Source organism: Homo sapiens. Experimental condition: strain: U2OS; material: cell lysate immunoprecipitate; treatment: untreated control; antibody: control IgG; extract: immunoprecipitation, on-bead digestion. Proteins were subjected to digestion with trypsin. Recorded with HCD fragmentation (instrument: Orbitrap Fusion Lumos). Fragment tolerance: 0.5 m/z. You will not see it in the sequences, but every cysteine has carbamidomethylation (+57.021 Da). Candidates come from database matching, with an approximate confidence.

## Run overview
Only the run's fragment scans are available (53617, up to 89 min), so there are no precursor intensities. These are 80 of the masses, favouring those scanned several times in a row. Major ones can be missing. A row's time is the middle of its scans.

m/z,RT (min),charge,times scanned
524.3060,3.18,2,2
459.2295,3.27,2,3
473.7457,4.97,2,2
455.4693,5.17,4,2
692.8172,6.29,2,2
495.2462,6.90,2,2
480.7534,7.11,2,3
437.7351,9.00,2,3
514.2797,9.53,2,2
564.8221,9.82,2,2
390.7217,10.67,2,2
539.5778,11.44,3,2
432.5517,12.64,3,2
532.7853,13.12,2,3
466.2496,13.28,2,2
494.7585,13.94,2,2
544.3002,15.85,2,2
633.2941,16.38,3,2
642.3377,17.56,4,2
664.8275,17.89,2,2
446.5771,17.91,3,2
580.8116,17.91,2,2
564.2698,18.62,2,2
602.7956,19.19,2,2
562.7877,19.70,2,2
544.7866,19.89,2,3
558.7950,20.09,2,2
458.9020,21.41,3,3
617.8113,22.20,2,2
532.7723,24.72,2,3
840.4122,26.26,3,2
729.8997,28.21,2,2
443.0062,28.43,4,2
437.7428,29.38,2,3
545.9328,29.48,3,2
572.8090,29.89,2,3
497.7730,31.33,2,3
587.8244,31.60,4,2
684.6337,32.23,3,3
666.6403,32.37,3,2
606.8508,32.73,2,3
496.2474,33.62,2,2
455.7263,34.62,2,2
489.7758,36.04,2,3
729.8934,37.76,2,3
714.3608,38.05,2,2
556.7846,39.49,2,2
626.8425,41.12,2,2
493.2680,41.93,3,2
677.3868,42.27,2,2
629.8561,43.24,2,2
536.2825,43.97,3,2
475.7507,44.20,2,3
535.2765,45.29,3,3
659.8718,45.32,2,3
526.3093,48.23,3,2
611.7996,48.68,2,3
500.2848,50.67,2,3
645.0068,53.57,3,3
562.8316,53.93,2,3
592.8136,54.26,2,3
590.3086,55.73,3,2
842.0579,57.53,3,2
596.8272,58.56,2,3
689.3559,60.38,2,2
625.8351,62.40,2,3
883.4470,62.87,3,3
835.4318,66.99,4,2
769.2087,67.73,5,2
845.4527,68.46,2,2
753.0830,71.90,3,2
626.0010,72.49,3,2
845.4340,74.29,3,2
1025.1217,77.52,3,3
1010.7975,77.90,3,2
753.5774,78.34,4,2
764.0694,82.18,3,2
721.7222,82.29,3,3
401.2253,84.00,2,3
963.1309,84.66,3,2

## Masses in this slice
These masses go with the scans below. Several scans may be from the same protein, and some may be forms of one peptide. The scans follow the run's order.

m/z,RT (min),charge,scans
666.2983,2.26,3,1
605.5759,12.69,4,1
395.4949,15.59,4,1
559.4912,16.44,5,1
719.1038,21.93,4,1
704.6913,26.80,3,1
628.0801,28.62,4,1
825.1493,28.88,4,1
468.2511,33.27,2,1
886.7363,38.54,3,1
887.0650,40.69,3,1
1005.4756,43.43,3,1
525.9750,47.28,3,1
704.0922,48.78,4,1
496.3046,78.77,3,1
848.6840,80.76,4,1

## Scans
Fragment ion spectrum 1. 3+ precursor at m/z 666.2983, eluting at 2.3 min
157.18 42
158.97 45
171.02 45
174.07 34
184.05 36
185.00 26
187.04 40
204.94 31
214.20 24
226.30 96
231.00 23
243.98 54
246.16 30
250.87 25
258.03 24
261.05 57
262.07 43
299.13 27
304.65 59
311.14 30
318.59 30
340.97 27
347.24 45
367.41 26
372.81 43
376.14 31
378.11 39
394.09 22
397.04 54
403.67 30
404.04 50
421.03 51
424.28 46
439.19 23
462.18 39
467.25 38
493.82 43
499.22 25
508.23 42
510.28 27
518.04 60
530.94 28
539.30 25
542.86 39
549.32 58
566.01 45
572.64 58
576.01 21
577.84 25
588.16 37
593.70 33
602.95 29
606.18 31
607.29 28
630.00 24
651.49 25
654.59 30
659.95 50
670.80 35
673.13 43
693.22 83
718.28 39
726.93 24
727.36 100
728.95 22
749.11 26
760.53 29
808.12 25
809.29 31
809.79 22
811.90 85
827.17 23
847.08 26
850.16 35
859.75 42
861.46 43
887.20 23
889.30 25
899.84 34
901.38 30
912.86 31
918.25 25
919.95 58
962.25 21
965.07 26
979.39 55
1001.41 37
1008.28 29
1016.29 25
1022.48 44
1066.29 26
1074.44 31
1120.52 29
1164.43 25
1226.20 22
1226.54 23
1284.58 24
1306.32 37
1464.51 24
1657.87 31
Assignments:
b2 158.97
b3 246.16
y2 261.05
b4 or y7 2+ 347.24
y4 462.18
y5 549.32
y6 606.18
b7 673.13
y7 693.22
y15 2+ 726.93
y8 808.12
b9-NH3 827.17
y19 2+ 919.95
y10-NH3 962.25
y10 979.39
y11 1066.29
Putative peptide: ASSTTPKGNSSNGN(+0.98)SGSNSNK
Confidence: 0.50
Next best: ASSTTPKGNSSN(+0.98)GNSGSNSNK 0.45
Positional isomers that this scan does not fully resolve.
Protein: THO complex subunit 2 (THOC2, Q8NI27)

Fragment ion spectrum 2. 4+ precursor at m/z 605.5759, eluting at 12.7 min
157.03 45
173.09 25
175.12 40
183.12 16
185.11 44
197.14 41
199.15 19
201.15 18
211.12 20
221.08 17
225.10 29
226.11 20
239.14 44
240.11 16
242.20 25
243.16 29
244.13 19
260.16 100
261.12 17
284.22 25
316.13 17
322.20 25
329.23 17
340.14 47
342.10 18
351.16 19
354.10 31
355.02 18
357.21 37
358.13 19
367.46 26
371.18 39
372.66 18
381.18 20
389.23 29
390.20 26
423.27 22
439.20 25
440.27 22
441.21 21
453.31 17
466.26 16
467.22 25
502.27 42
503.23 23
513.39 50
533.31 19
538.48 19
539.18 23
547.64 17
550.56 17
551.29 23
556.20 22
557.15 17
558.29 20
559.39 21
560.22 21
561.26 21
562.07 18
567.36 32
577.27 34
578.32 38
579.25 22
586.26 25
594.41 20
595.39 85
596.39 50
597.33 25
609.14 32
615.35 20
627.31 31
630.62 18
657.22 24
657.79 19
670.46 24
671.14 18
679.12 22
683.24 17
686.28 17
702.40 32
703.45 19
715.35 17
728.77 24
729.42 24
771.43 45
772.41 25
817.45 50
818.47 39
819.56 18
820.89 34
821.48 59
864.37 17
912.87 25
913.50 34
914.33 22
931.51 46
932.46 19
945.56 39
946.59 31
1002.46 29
Assignments:
b2 242.20
y2-NH3 243.16
y2 260.16
a3 329.23
b3-NH3 340.14
b3 357.21
y3 389.23
y4 502.27
b5-NH3 578.32
b11 2+ 594.41
b5 595.39
y17 3+ 609.14
y5 615.35
y6 702.40
y6 13C 703.45
y7 817.45
y15 2+ 820.89
y16 2+ 864.37
y8 945.56
Putative peptide: KIDTHPSPSHSSTVKDSLIELK
Confidence: 0.99
Next best: -
Protein: THO complex subunit 2 (THOC2, Q8NI27)

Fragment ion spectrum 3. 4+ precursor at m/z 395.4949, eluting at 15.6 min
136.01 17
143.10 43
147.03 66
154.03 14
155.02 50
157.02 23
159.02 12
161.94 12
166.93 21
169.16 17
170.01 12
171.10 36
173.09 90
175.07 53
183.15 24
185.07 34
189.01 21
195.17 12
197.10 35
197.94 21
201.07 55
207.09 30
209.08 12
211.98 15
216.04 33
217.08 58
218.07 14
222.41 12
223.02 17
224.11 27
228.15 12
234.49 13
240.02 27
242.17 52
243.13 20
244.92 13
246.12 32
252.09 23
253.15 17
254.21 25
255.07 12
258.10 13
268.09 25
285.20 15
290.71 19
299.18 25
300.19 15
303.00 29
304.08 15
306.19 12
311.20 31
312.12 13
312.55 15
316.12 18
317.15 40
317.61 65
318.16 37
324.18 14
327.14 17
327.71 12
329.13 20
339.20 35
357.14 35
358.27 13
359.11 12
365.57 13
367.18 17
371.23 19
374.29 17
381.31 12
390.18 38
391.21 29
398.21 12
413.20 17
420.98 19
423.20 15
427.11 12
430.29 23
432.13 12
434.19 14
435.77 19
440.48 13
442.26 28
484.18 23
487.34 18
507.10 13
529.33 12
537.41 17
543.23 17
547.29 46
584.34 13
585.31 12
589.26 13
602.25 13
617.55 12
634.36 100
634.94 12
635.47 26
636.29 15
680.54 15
Assignments:
y1 147.03
a2 173.09
b2 201.07
y2-H2O 228.15
y2 246.12
y3-H2O 299.18
y3 317.15
b3 329.13
y4 430.29
b4 442.26
y5 487.34
b10 2+ 547.29
y6 584.34
Putative peptide: AEKLKQSLPPGLAVK
Confidence: 0.99
Next best: -
Protein: Large ribosomal subunit protein eL38 (RPL38, P63173)

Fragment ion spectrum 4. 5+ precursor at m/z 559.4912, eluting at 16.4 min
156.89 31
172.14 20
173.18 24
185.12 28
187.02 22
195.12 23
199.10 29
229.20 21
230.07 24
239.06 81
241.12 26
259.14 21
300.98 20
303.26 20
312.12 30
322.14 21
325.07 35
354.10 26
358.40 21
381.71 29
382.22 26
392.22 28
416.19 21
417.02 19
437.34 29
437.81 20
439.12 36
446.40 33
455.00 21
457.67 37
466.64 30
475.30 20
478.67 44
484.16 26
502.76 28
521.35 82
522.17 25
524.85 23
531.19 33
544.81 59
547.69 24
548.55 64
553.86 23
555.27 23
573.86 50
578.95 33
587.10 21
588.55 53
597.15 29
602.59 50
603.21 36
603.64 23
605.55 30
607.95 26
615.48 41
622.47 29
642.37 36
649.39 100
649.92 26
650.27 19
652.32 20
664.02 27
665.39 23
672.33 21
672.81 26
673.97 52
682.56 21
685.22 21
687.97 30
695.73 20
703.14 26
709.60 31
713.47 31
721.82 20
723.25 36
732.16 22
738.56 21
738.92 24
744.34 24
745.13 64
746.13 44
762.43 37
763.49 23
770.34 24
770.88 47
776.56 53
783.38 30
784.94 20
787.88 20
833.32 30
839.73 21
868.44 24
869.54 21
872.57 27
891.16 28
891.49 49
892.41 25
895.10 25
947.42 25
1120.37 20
Assignments:
b2 229.20
y4 392.22
y8 2+ 446.40
y5 521.35
y5 13C 522.17
b11 2+ 573.86
y6 649.39
b13 2+ 673.97
y7 762.43
y7 13C 763.49
y22 3+ 776.56
y8 891.49
y8 13C 892.41
Putative peptide: IDTHPSPSHSSTVKDSLIELKESSAK
Confidence: 0.99
Next best: -
Protein: THO complex subunit 2 (THOC2, Q8NI27)

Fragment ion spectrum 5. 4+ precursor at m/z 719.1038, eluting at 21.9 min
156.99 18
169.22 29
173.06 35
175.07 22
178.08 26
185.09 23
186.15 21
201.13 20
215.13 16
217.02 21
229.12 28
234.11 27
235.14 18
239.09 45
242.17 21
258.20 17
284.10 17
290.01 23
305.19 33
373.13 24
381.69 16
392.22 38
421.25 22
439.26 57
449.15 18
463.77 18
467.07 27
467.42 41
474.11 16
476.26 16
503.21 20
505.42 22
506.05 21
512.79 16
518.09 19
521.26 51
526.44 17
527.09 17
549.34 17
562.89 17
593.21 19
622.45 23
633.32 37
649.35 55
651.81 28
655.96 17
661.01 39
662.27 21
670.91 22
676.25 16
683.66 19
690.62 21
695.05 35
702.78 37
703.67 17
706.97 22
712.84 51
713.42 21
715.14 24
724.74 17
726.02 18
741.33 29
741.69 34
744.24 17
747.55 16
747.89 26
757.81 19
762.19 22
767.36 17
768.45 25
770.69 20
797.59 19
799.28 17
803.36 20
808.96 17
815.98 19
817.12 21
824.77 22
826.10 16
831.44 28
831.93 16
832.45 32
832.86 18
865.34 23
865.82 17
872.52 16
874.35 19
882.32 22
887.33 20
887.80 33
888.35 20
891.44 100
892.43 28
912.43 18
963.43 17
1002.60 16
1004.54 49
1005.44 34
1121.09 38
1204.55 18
Assignments: nothing assigned
Putative peptide: unidentified

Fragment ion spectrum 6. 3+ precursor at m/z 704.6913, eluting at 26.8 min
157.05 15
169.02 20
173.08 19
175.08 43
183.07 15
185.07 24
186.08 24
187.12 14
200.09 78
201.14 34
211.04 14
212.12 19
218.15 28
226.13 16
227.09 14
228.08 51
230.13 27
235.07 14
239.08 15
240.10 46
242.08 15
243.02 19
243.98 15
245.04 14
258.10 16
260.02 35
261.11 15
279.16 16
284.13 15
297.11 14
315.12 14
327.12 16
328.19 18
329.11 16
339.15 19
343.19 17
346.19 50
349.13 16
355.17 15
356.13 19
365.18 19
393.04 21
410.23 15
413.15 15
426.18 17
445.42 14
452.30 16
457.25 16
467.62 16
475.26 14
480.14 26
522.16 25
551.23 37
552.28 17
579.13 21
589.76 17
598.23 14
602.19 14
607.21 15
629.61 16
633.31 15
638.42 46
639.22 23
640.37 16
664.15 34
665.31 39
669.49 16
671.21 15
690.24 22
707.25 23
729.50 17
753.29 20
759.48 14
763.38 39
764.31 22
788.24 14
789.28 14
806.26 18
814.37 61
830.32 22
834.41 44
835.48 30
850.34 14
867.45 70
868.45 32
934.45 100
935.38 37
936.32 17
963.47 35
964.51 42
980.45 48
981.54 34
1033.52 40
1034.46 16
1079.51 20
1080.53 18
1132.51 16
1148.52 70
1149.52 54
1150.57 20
Assignments:
a2 or y2-H2O 200.09
y2 218.15
b2 228.08
b3-NH3 339.15
y3 346.19
b3 356.13
b7 2+ 410.23
y4 475.26
y10 2+ 589.76
y5 638.42
y5 13C 639.22
y6 753.29
y7 867.45
y7 13C 868.45
b8 934.45
b8 13C 935.38
y8 980.45
y8 13C 981.54
b9 1033.52
b9 13C 1034.46
y9 1079.51
b10 1132.51
Putative peptide: NIQKGDYDVVINDYEKAK
Confidence: 0.99
Next best: -
Protein: Exocyst complex component 2 (EXOC2, Q96KP1)

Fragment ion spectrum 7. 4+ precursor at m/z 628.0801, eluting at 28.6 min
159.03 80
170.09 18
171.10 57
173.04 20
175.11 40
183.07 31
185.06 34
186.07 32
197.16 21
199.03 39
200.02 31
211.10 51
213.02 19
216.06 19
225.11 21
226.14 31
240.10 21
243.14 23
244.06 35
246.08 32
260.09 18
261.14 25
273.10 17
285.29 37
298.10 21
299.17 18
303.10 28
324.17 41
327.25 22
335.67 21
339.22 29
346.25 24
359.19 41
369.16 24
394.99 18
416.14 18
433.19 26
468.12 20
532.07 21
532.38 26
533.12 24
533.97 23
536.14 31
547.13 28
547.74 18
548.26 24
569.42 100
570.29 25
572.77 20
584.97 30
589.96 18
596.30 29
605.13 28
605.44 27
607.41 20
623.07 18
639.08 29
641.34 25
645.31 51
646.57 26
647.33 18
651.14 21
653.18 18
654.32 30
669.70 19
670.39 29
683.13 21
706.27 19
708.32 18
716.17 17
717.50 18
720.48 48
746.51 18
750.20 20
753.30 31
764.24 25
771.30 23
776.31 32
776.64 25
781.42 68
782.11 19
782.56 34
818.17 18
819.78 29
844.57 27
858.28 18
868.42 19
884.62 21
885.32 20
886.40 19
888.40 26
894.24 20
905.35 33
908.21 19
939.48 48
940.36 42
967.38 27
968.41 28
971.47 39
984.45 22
Assignments:
immonium W 159.03
y2 246.08
y5 2+ 285.29
b5 2+ 327.25
y3 359.19
b3 433.19
y5 569.42
y5 13C 570.29
b4 596.30
b9 2+ 605.44
y11 2+ 651.14
b5 653.18
y6 706.27
b11 2+ 720.48
b6 781.42
b7 967.38
Putative peptide: YRLYGQWKNETYNSHPLLVK
Confidence: 0.99
Next best: -
Protein: THO complex subunit 2 (THOC2, Q8NI27)

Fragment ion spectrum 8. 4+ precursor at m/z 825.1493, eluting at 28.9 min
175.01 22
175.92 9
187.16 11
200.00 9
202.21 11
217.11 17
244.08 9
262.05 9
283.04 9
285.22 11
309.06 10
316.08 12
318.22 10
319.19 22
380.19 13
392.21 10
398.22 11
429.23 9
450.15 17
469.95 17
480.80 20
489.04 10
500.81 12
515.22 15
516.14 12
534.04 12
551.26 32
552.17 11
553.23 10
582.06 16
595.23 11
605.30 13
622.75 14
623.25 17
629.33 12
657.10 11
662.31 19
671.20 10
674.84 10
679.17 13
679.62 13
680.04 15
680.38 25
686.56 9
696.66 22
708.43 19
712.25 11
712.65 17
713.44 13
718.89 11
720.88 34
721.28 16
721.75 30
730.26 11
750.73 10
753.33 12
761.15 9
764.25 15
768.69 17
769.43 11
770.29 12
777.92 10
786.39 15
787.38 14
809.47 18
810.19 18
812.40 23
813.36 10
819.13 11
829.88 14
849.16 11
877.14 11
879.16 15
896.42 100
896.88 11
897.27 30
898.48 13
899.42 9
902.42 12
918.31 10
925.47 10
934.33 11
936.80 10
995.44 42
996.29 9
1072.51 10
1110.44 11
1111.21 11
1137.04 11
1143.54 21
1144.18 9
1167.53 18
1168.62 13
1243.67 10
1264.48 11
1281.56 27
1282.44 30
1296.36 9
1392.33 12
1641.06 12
Assignments:
y1 175.01
y2 262.05
b2 285.22
y3 319.19
y4 450.15
y5 551.26
y5 13C 552.17
y6-H2O 662.31
b12 2+ 679.62
y6 680.38
b13-H2O 2+ 720.88
b6-H2O 769.43
y7 809.47
b15 2+ 829.88
y8 896.42
y9 995.44
y9 13C 996.29
y10 1110.44
y11 1167.53
y11 13C 1168.62
y12-NH3 1264.48
y12 1281.56
Putative peptide: QRNLKFQGASNLTLSETQNGDVSEETMGSR
Confidence: 0.99
Next best: -
Protein: ATP-dependent RNA helicase DDX18 (DDX18, Q9NVP1)

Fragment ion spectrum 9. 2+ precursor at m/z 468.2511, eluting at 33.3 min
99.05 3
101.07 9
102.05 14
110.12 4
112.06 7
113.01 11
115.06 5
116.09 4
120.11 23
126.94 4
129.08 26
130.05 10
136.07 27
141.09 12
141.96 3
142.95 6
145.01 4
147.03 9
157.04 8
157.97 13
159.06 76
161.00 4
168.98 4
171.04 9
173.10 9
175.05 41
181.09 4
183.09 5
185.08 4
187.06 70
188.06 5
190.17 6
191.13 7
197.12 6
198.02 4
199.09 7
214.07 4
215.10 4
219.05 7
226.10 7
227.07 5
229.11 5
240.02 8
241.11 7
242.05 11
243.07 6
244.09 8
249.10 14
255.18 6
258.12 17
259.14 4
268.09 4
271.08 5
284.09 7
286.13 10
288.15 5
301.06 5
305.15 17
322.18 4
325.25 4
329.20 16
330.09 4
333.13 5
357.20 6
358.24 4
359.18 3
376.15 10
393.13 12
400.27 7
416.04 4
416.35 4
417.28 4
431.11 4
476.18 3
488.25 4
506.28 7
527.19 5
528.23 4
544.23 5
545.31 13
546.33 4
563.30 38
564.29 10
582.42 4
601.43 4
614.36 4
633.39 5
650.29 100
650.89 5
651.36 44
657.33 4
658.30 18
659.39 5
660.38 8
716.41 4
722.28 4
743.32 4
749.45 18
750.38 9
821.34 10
Assignments:
immonium F 120.11
y1-H2O 157.04
y1-NH3 157.97
a2 159.06
b2-H2O 168.98
y1 175.05
b2 187.06
a3 258.12
b3-H2O 268.09
b3 286.13
y2-NH3 305.15
y2 322.18
y3-NH3 376.15
y3 393.13
y4 506.28
y5-H2O 545.31
y5 563.30
y5 13C 564.29
b7 614.36
y6 650.29
b8-H2O 743.32
y7 749.45
y7 13C 750.38
Putative peptide: DAVSGLAFR
Confidence: 0.99
Next best: -
Protein: U3 small nucleolar RNA-interacting protein 2 (RRP9, O43818)

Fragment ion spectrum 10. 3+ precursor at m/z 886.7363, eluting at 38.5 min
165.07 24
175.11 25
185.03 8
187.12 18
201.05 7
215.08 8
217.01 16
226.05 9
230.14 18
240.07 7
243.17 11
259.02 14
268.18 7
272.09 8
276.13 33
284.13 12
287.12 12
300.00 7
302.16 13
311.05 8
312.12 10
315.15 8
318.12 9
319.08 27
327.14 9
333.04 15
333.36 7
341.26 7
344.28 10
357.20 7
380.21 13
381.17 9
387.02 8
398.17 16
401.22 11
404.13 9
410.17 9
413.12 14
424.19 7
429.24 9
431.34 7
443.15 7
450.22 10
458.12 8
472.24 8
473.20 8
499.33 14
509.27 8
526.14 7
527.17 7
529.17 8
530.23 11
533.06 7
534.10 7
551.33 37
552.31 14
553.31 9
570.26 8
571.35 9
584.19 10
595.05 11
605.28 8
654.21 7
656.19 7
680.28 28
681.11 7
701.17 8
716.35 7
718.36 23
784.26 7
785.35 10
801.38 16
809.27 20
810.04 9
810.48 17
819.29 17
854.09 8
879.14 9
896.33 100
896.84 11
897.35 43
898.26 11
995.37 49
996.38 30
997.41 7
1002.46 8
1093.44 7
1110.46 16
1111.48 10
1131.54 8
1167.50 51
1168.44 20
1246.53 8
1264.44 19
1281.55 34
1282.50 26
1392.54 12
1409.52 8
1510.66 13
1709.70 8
Compared with scan 8, the neutral mass is about 639.38 Da lighter. Recurring here: scan 8's y5, y6, y7, y8, y9, y10, y11 and y12.
Assignments:
y1 175.11
b2-NH3 259.02
b2 276.13
y3-NH3 302.16
b3-H2O 315.15
y3 319.08
b3 333.04
b4 404.13
y4 450.22
y5 551.33
y5 13C 552.31
b6 605.28
y6 680.28
y6 13C 681.11
b7 718.36
b8-H2O 801.38
y7 809.27
b8 819.29
y8 896.33
y9 995.37
y9 13C 996.38
b10-NH3 1002.46
y10-NH3 1093.44
y10 1110.46
y10 13C 1111.48
b11-NH3 1131.54
y11 1167.50
y11 13C 1168.44
y12 1281.55
y12 13C 1282.50
y13-NH3 1392.54
y13 1409.52
y14 1510.66
y16-NH3 1709.70
Putative peptide: FQGASNLTLSETQNGDVSEETMGSR
Confidence: 0.99
Next best: -
Protein: ATP-dependent RNA helicase DDX18 (DDX18, Q9NVP1)

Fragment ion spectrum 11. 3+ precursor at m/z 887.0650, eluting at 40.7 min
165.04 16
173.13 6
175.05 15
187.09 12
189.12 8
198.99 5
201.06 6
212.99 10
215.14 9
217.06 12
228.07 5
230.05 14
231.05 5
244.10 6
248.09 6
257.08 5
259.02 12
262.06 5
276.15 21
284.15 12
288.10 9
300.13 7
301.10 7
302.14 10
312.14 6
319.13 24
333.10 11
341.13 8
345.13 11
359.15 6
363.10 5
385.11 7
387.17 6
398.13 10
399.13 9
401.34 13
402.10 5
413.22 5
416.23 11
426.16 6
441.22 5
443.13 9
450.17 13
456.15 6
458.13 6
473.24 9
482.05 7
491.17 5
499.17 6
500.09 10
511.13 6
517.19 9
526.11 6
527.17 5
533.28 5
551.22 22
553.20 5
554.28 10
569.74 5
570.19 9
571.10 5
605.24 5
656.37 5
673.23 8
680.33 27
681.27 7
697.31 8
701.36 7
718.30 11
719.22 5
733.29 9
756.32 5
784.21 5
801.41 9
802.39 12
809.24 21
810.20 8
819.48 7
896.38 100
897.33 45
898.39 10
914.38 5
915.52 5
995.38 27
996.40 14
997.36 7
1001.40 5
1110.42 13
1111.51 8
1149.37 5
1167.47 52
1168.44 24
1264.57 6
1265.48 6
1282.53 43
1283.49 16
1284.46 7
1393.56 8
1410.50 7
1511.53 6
Compared with scan 10, this peptide measures about 0.99 Da heavier. Recurring here: that scan's y4, y5, y6, y7, y8, y9, y10 and y11.
Assignments:
y1 175.05
y2-H2O 244.10
a2 248.09
b2-NH3 259.02
y2 262.06
b2 or y5 2+ 276.15
y3-H2O 301.10
y3-NH3 302.14
y3 319.13
b3 333.10
b4-NH3 387.17
y4 450.17
b5-H2O 473.24
b5 491.17
y5-H2O 533.28
y5 551.22
b6 605.24
y6 680.33
y6 13C 681.27
b7-NH3 701.36
b7 718.30
b7 13C 719.22
y14 2+ 756.32
b8-H2O 801.41
b8-NH3 802.39
y7 809.24
y7 13C 810.20
b8 819.48
y8 896.38
y8 13C 897.33
b9-H2O 914.38
b9-NH3 915.52
y9 995.38
y9 13C 996.40
b10-H2O 1001.40
y10 1110.42
y10 13C 1111.51
y11-H2O 1149.37
y11 1167.47
y11 13C 1168.44
y12 1282.53
y12 13C 1283.49
y13-NH3 1393.56
y13 1410.50
y14 1511.53
Putative peptide: FQGASNLTLSETQN(+0.98)GDVSEETMGSR
Confidence: 0.90
Next best: -
Protein: ATP-dependent RNA helicase DDX18 (DDX18, Q9NVP1)

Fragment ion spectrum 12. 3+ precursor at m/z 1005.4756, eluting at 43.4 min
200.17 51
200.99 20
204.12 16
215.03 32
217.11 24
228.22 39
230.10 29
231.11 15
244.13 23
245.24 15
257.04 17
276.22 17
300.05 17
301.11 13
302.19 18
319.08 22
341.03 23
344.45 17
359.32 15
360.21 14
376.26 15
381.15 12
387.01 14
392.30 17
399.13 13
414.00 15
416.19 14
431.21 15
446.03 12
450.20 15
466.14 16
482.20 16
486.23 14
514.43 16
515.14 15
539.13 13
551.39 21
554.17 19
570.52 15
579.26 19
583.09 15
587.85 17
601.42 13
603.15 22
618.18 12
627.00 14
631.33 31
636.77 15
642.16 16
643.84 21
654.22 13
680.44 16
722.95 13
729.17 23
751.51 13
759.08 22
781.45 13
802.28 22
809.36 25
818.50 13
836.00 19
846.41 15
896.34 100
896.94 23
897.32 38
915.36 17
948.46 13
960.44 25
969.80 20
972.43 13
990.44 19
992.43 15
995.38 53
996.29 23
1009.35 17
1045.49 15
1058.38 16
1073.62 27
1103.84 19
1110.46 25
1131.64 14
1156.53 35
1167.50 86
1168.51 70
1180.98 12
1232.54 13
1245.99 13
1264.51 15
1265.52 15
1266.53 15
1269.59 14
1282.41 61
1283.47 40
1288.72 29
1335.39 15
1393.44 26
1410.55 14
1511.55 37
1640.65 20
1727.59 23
Against scan 11, this peptide measures about 355.23 Da heavier. The peaks in common include that scan's y7, y8, y9, y10, y11, y12, y13 and y14. Shifted by that mass: scan 11's b5 to 846.41 (b8 here), b6 to 960.44 (b9 here), b7 to 1073.62 (b10 here).
Assignments:
a2 200.17
b2 228.22
y2-H2O 244.13
y5 2+ 276.22
y3 319.08
y4 450.20
b4-NH3 486.23
b11 2+ 587.85
b5 631.33
y7 809.36
b8 846.41
y8 896.34
b9 960.44
y9 995.38
y9 13C 996.29
b10 1073.62
b21 2+ 1103.84
y10 1110.46
b11-H2O 1156.53
y11 1167.50
y11 13C 1168.51
b23 2+ 1232.54
y12-H2O 1264.51
y12-H2O 13C 1265.52
y12 1282.41
y12 13C 1283.47
y13 1410.55
y14 1511.55
y15 1640.65
y16 1727.59
Putative peptide: NLKFQGASNLTLSETQN(+0.98)GDVSEETMGSR
Confidence: 0.95
Next best: -
Protein: ATP-dependent RNA helicase DDX18 (DDX18, Q9NVP1)

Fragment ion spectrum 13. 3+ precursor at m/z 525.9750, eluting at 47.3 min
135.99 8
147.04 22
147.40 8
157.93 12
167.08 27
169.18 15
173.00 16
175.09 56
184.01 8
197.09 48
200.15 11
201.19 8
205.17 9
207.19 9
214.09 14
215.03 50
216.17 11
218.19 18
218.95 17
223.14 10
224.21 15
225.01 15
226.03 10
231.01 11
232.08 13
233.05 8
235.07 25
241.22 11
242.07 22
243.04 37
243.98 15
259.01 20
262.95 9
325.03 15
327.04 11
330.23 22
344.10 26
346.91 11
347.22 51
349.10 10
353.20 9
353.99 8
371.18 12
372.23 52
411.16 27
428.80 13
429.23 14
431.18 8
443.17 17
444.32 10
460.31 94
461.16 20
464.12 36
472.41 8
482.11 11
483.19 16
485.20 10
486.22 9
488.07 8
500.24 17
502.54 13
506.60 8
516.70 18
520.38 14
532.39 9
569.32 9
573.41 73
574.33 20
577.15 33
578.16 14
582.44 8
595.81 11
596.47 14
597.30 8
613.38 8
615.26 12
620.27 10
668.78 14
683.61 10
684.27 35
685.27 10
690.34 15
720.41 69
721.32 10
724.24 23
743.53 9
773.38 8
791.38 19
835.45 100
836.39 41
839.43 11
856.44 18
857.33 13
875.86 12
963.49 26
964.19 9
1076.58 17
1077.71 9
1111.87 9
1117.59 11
Assignments:
y1 175.09
b2 242.07
y3 347.22
b3-H2O 353.20
b3 or b6 2+ 371.18
b7 2+ 428.80
y4 460.31
y4 13C 461.16
b4-NH3 483.19
b4 500.24
b8 2+ 502.54
y5 573.41
y5 13C 574.33
b5 613.38
b10 2+ 615.26
y6 720.41
y6 13C 721.32
y7 835.45
y7 13C 836.39
b7 856.44
y8 963.49
y9 1076.58
y9 13C 1077.71
Putative peptide: KIEEIKDFLLTAR
Confidence: 0.99
Next best: -
Protein: Large ribosomal subunit protein eL38 (RPL38, P63173)

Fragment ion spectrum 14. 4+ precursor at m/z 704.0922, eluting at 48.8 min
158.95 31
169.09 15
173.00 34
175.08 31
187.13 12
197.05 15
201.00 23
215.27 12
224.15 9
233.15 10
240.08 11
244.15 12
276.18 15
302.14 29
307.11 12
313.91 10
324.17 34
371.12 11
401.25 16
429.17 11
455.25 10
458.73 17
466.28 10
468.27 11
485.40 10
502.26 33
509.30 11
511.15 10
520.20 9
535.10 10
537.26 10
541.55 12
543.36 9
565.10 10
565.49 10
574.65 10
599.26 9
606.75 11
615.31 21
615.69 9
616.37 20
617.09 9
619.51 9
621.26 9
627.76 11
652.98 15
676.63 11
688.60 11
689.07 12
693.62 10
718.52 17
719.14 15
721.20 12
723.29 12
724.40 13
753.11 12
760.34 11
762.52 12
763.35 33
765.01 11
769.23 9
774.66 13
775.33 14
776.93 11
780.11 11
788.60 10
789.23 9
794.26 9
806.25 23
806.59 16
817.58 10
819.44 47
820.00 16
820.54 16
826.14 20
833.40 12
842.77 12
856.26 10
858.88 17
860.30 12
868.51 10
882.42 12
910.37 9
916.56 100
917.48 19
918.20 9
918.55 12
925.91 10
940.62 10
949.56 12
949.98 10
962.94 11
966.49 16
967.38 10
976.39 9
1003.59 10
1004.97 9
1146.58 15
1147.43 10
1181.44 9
Assignments:
immonium W 158.95
y1 175.08
b2 324.17
y3 401.25
y4 502.26
b8 2+ 509.30
y5 615.31
y6 762.52
y19 3+ 763.35
y7 819.44
y8 916.56
y8 13C 917.48
b15 2+ 949.56
Putative peptide: WHSDRATYEKECGNYPGFLTILR
Confidence: 0.99
Next best: -
Protein: THO complex subunit 2 (THOC2, Q8NI27)

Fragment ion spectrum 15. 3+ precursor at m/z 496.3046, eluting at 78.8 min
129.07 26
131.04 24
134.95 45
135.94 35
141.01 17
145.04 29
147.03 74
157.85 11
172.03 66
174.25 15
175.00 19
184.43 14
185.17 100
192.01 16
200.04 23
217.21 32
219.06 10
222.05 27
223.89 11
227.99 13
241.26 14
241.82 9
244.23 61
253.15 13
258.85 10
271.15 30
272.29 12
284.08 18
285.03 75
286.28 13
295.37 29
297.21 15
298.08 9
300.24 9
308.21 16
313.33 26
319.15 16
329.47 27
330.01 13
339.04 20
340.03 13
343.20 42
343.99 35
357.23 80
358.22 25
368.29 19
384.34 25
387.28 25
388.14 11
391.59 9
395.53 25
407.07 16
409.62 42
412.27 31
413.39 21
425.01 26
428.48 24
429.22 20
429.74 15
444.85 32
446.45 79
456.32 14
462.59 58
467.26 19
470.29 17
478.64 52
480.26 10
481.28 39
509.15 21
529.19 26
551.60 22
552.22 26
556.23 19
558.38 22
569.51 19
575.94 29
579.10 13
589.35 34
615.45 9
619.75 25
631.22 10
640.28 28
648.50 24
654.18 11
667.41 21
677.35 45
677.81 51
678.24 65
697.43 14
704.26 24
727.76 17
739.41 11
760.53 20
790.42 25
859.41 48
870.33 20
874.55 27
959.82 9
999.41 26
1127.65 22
Assignments: nothing assigned
Putative peptide: unassigned

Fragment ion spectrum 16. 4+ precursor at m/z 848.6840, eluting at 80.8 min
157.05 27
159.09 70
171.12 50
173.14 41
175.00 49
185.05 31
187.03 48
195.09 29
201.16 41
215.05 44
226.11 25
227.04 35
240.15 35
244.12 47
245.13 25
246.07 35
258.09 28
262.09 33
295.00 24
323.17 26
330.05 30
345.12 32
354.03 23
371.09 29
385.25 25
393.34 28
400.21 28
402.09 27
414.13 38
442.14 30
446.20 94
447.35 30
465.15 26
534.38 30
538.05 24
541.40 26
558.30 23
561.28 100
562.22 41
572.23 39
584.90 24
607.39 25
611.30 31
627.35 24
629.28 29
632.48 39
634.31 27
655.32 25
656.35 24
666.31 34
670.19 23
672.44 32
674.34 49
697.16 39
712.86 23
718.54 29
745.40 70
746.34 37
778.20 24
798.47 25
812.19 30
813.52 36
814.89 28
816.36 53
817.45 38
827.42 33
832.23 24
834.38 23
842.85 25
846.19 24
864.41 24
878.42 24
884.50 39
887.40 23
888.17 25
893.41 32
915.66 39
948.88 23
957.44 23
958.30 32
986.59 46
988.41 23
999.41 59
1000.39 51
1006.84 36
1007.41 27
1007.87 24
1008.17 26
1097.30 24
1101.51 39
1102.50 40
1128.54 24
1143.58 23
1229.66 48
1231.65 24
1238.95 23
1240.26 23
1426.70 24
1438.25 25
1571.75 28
Assignments:
y1-H2O 157.05
immonium W 159.09
y1 175.00
b2 187.03
y2 262.09
b4 414.13
y4 446.20
y4 13C 447.35
y5 561.28
y5 13C 562.22
y6 674.34
y7 745.40
y7 13C 746.34
y8-H2O 798.47
b7 813.52
y8 816.36
y16 2+ 842.85
b8 884.50
y17 2+ 893.41
y9 915.66
y18 2+ 957.44
y10 986.59
y19 2+ 1006.84
y11 1101.51
y12 1229.66
Putative peptide: SVKVWNVAENSYVETLFGHQDAVAALDALSR as its M+2 isotope
Confidence: 0.90
Next best: SVKVWNVAEN(+0.98)SYVETLFGHQDAVAALDALSR as its M+1 isotope 0.05
Either deamidation, or the instrument picked a heavier isotope.
Protein: U3 small nucleolar RNA-interacting protein 2 (RRP9, O43818)

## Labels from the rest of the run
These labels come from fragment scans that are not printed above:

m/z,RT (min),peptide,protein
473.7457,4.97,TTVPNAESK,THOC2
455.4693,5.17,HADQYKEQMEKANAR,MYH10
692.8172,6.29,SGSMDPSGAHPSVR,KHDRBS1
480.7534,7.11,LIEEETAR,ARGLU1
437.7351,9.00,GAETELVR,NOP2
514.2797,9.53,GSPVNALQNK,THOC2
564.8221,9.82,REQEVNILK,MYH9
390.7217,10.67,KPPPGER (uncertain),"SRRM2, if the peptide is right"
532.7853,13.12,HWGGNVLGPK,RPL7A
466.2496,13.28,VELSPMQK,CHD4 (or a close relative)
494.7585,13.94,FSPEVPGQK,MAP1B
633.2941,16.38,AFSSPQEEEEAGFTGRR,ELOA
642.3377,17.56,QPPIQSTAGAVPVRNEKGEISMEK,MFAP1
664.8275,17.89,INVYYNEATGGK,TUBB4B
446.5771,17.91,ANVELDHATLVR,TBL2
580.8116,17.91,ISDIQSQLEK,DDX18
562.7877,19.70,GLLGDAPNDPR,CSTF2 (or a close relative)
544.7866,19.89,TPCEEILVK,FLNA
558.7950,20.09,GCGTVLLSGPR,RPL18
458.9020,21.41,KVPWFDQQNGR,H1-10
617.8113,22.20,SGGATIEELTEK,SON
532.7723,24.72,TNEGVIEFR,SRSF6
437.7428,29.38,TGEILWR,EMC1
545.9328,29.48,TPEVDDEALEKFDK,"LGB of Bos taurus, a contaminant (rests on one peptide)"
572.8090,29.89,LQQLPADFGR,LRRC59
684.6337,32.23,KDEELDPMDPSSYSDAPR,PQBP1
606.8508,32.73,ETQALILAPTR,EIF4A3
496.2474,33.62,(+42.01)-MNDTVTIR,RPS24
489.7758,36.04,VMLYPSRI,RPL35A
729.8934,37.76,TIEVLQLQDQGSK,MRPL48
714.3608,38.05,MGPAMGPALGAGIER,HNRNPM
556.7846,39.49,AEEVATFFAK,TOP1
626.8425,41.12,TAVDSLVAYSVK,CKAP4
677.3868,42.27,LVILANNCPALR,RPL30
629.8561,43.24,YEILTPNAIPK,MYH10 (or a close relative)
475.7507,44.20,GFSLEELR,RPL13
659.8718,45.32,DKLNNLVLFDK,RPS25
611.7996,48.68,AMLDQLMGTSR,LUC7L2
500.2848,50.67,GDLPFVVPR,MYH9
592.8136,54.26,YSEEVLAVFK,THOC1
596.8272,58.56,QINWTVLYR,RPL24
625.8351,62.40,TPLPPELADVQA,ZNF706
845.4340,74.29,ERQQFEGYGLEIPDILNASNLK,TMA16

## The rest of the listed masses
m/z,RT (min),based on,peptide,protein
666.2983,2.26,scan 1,ASSTTPKGNSSNGN(+0.98)SGSNSNK (site uncertain),THOC2
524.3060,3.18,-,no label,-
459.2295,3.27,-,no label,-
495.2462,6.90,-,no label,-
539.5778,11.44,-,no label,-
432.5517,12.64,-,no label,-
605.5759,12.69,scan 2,KIDTHPSPSHSSTVKDSLIELK,THOC2
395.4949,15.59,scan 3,AEKLKQSLPPGLAVK,RPL38
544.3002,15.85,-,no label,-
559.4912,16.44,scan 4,IDTHPSPSHSSTVKDSLIELKESSAK,THOC2
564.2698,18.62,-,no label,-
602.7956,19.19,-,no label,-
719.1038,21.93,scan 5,no label,-
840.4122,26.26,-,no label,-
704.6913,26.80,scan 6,NIQKGDYDVVINDYEKAK,EXOC2
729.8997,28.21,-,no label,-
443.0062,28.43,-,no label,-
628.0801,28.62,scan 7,YRLYGQWKNETYNSHPLLVK,THOC2
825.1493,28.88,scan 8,QRNLKFQGASNLTLSETQNGDVSEETMGSR,DDX18
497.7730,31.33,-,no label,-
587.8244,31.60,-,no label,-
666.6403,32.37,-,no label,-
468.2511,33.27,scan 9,DAVSGLAFR,RRP9
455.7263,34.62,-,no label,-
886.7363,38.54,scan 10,FQGASNLTLSETQNGDVSEETMGSR,DDX18
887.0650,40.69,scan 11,FQGASNLTLSETQN(+0.98)GDVSEETMGSR,DDX18
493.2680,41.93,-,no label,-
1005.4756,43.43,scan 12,NLKFQGASNLTLSETQN(+0.98)GDVSEETMGSR,DDX18
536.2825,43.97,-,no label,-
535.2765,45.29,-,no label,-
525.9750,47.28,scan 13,KIEEIKDFLLTAR,RPL38
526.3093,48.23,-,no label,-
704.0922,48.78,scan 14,WHSDRATYEKECGNYPGFLTILR,THOC2
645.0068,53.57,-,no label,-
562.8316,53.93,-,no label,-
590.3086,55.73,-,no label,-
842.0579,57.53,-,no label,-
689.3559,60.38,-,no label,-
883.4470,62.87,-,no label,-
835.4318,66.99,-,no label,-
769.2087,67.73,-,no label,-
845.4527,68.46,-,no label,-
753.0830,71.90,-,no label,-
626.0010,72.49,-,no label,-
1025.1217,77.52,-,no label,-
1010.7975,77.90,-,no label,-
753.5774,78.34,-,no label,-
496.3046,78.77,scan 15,no label,-
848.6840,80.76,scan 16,SVKVWNVAENSYVETLFGHQDAVAALDALSR as its M+2 isotope,RRP9
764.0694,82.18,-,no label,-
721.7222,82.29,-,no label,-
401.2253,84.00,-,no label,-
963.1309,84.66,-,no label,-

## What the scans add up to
- Scans 1, 2, 4, 7 and 14: 5 peptides of THO complex subunit 2 (THOC2, Q8NI27). These scans cover residues 521-540, 1053-1075, 1244-1264 and 1411-1437 of its 1593 residues.
- Scans 3 and 13: 2 peptides of Large ribosomal subunit protein eL38 (RPL38, P63173). These scans cover residues 4-16 and 53-67 of its 70 residues.
- Scans 8, 10, 11 and 12: 3 peptides of ATP-dependent RNA helicase DDX18 (DDX18, Q9NVP1). These scans cover residues 22-51 of its 670 residues.
- Scans 9 and 16: 2 peptides of U3 small nucleolar RNA-interacting protein 2 (RRP9, O43818). These scans cover residues 242-250 and 264-294 of its 475 residues.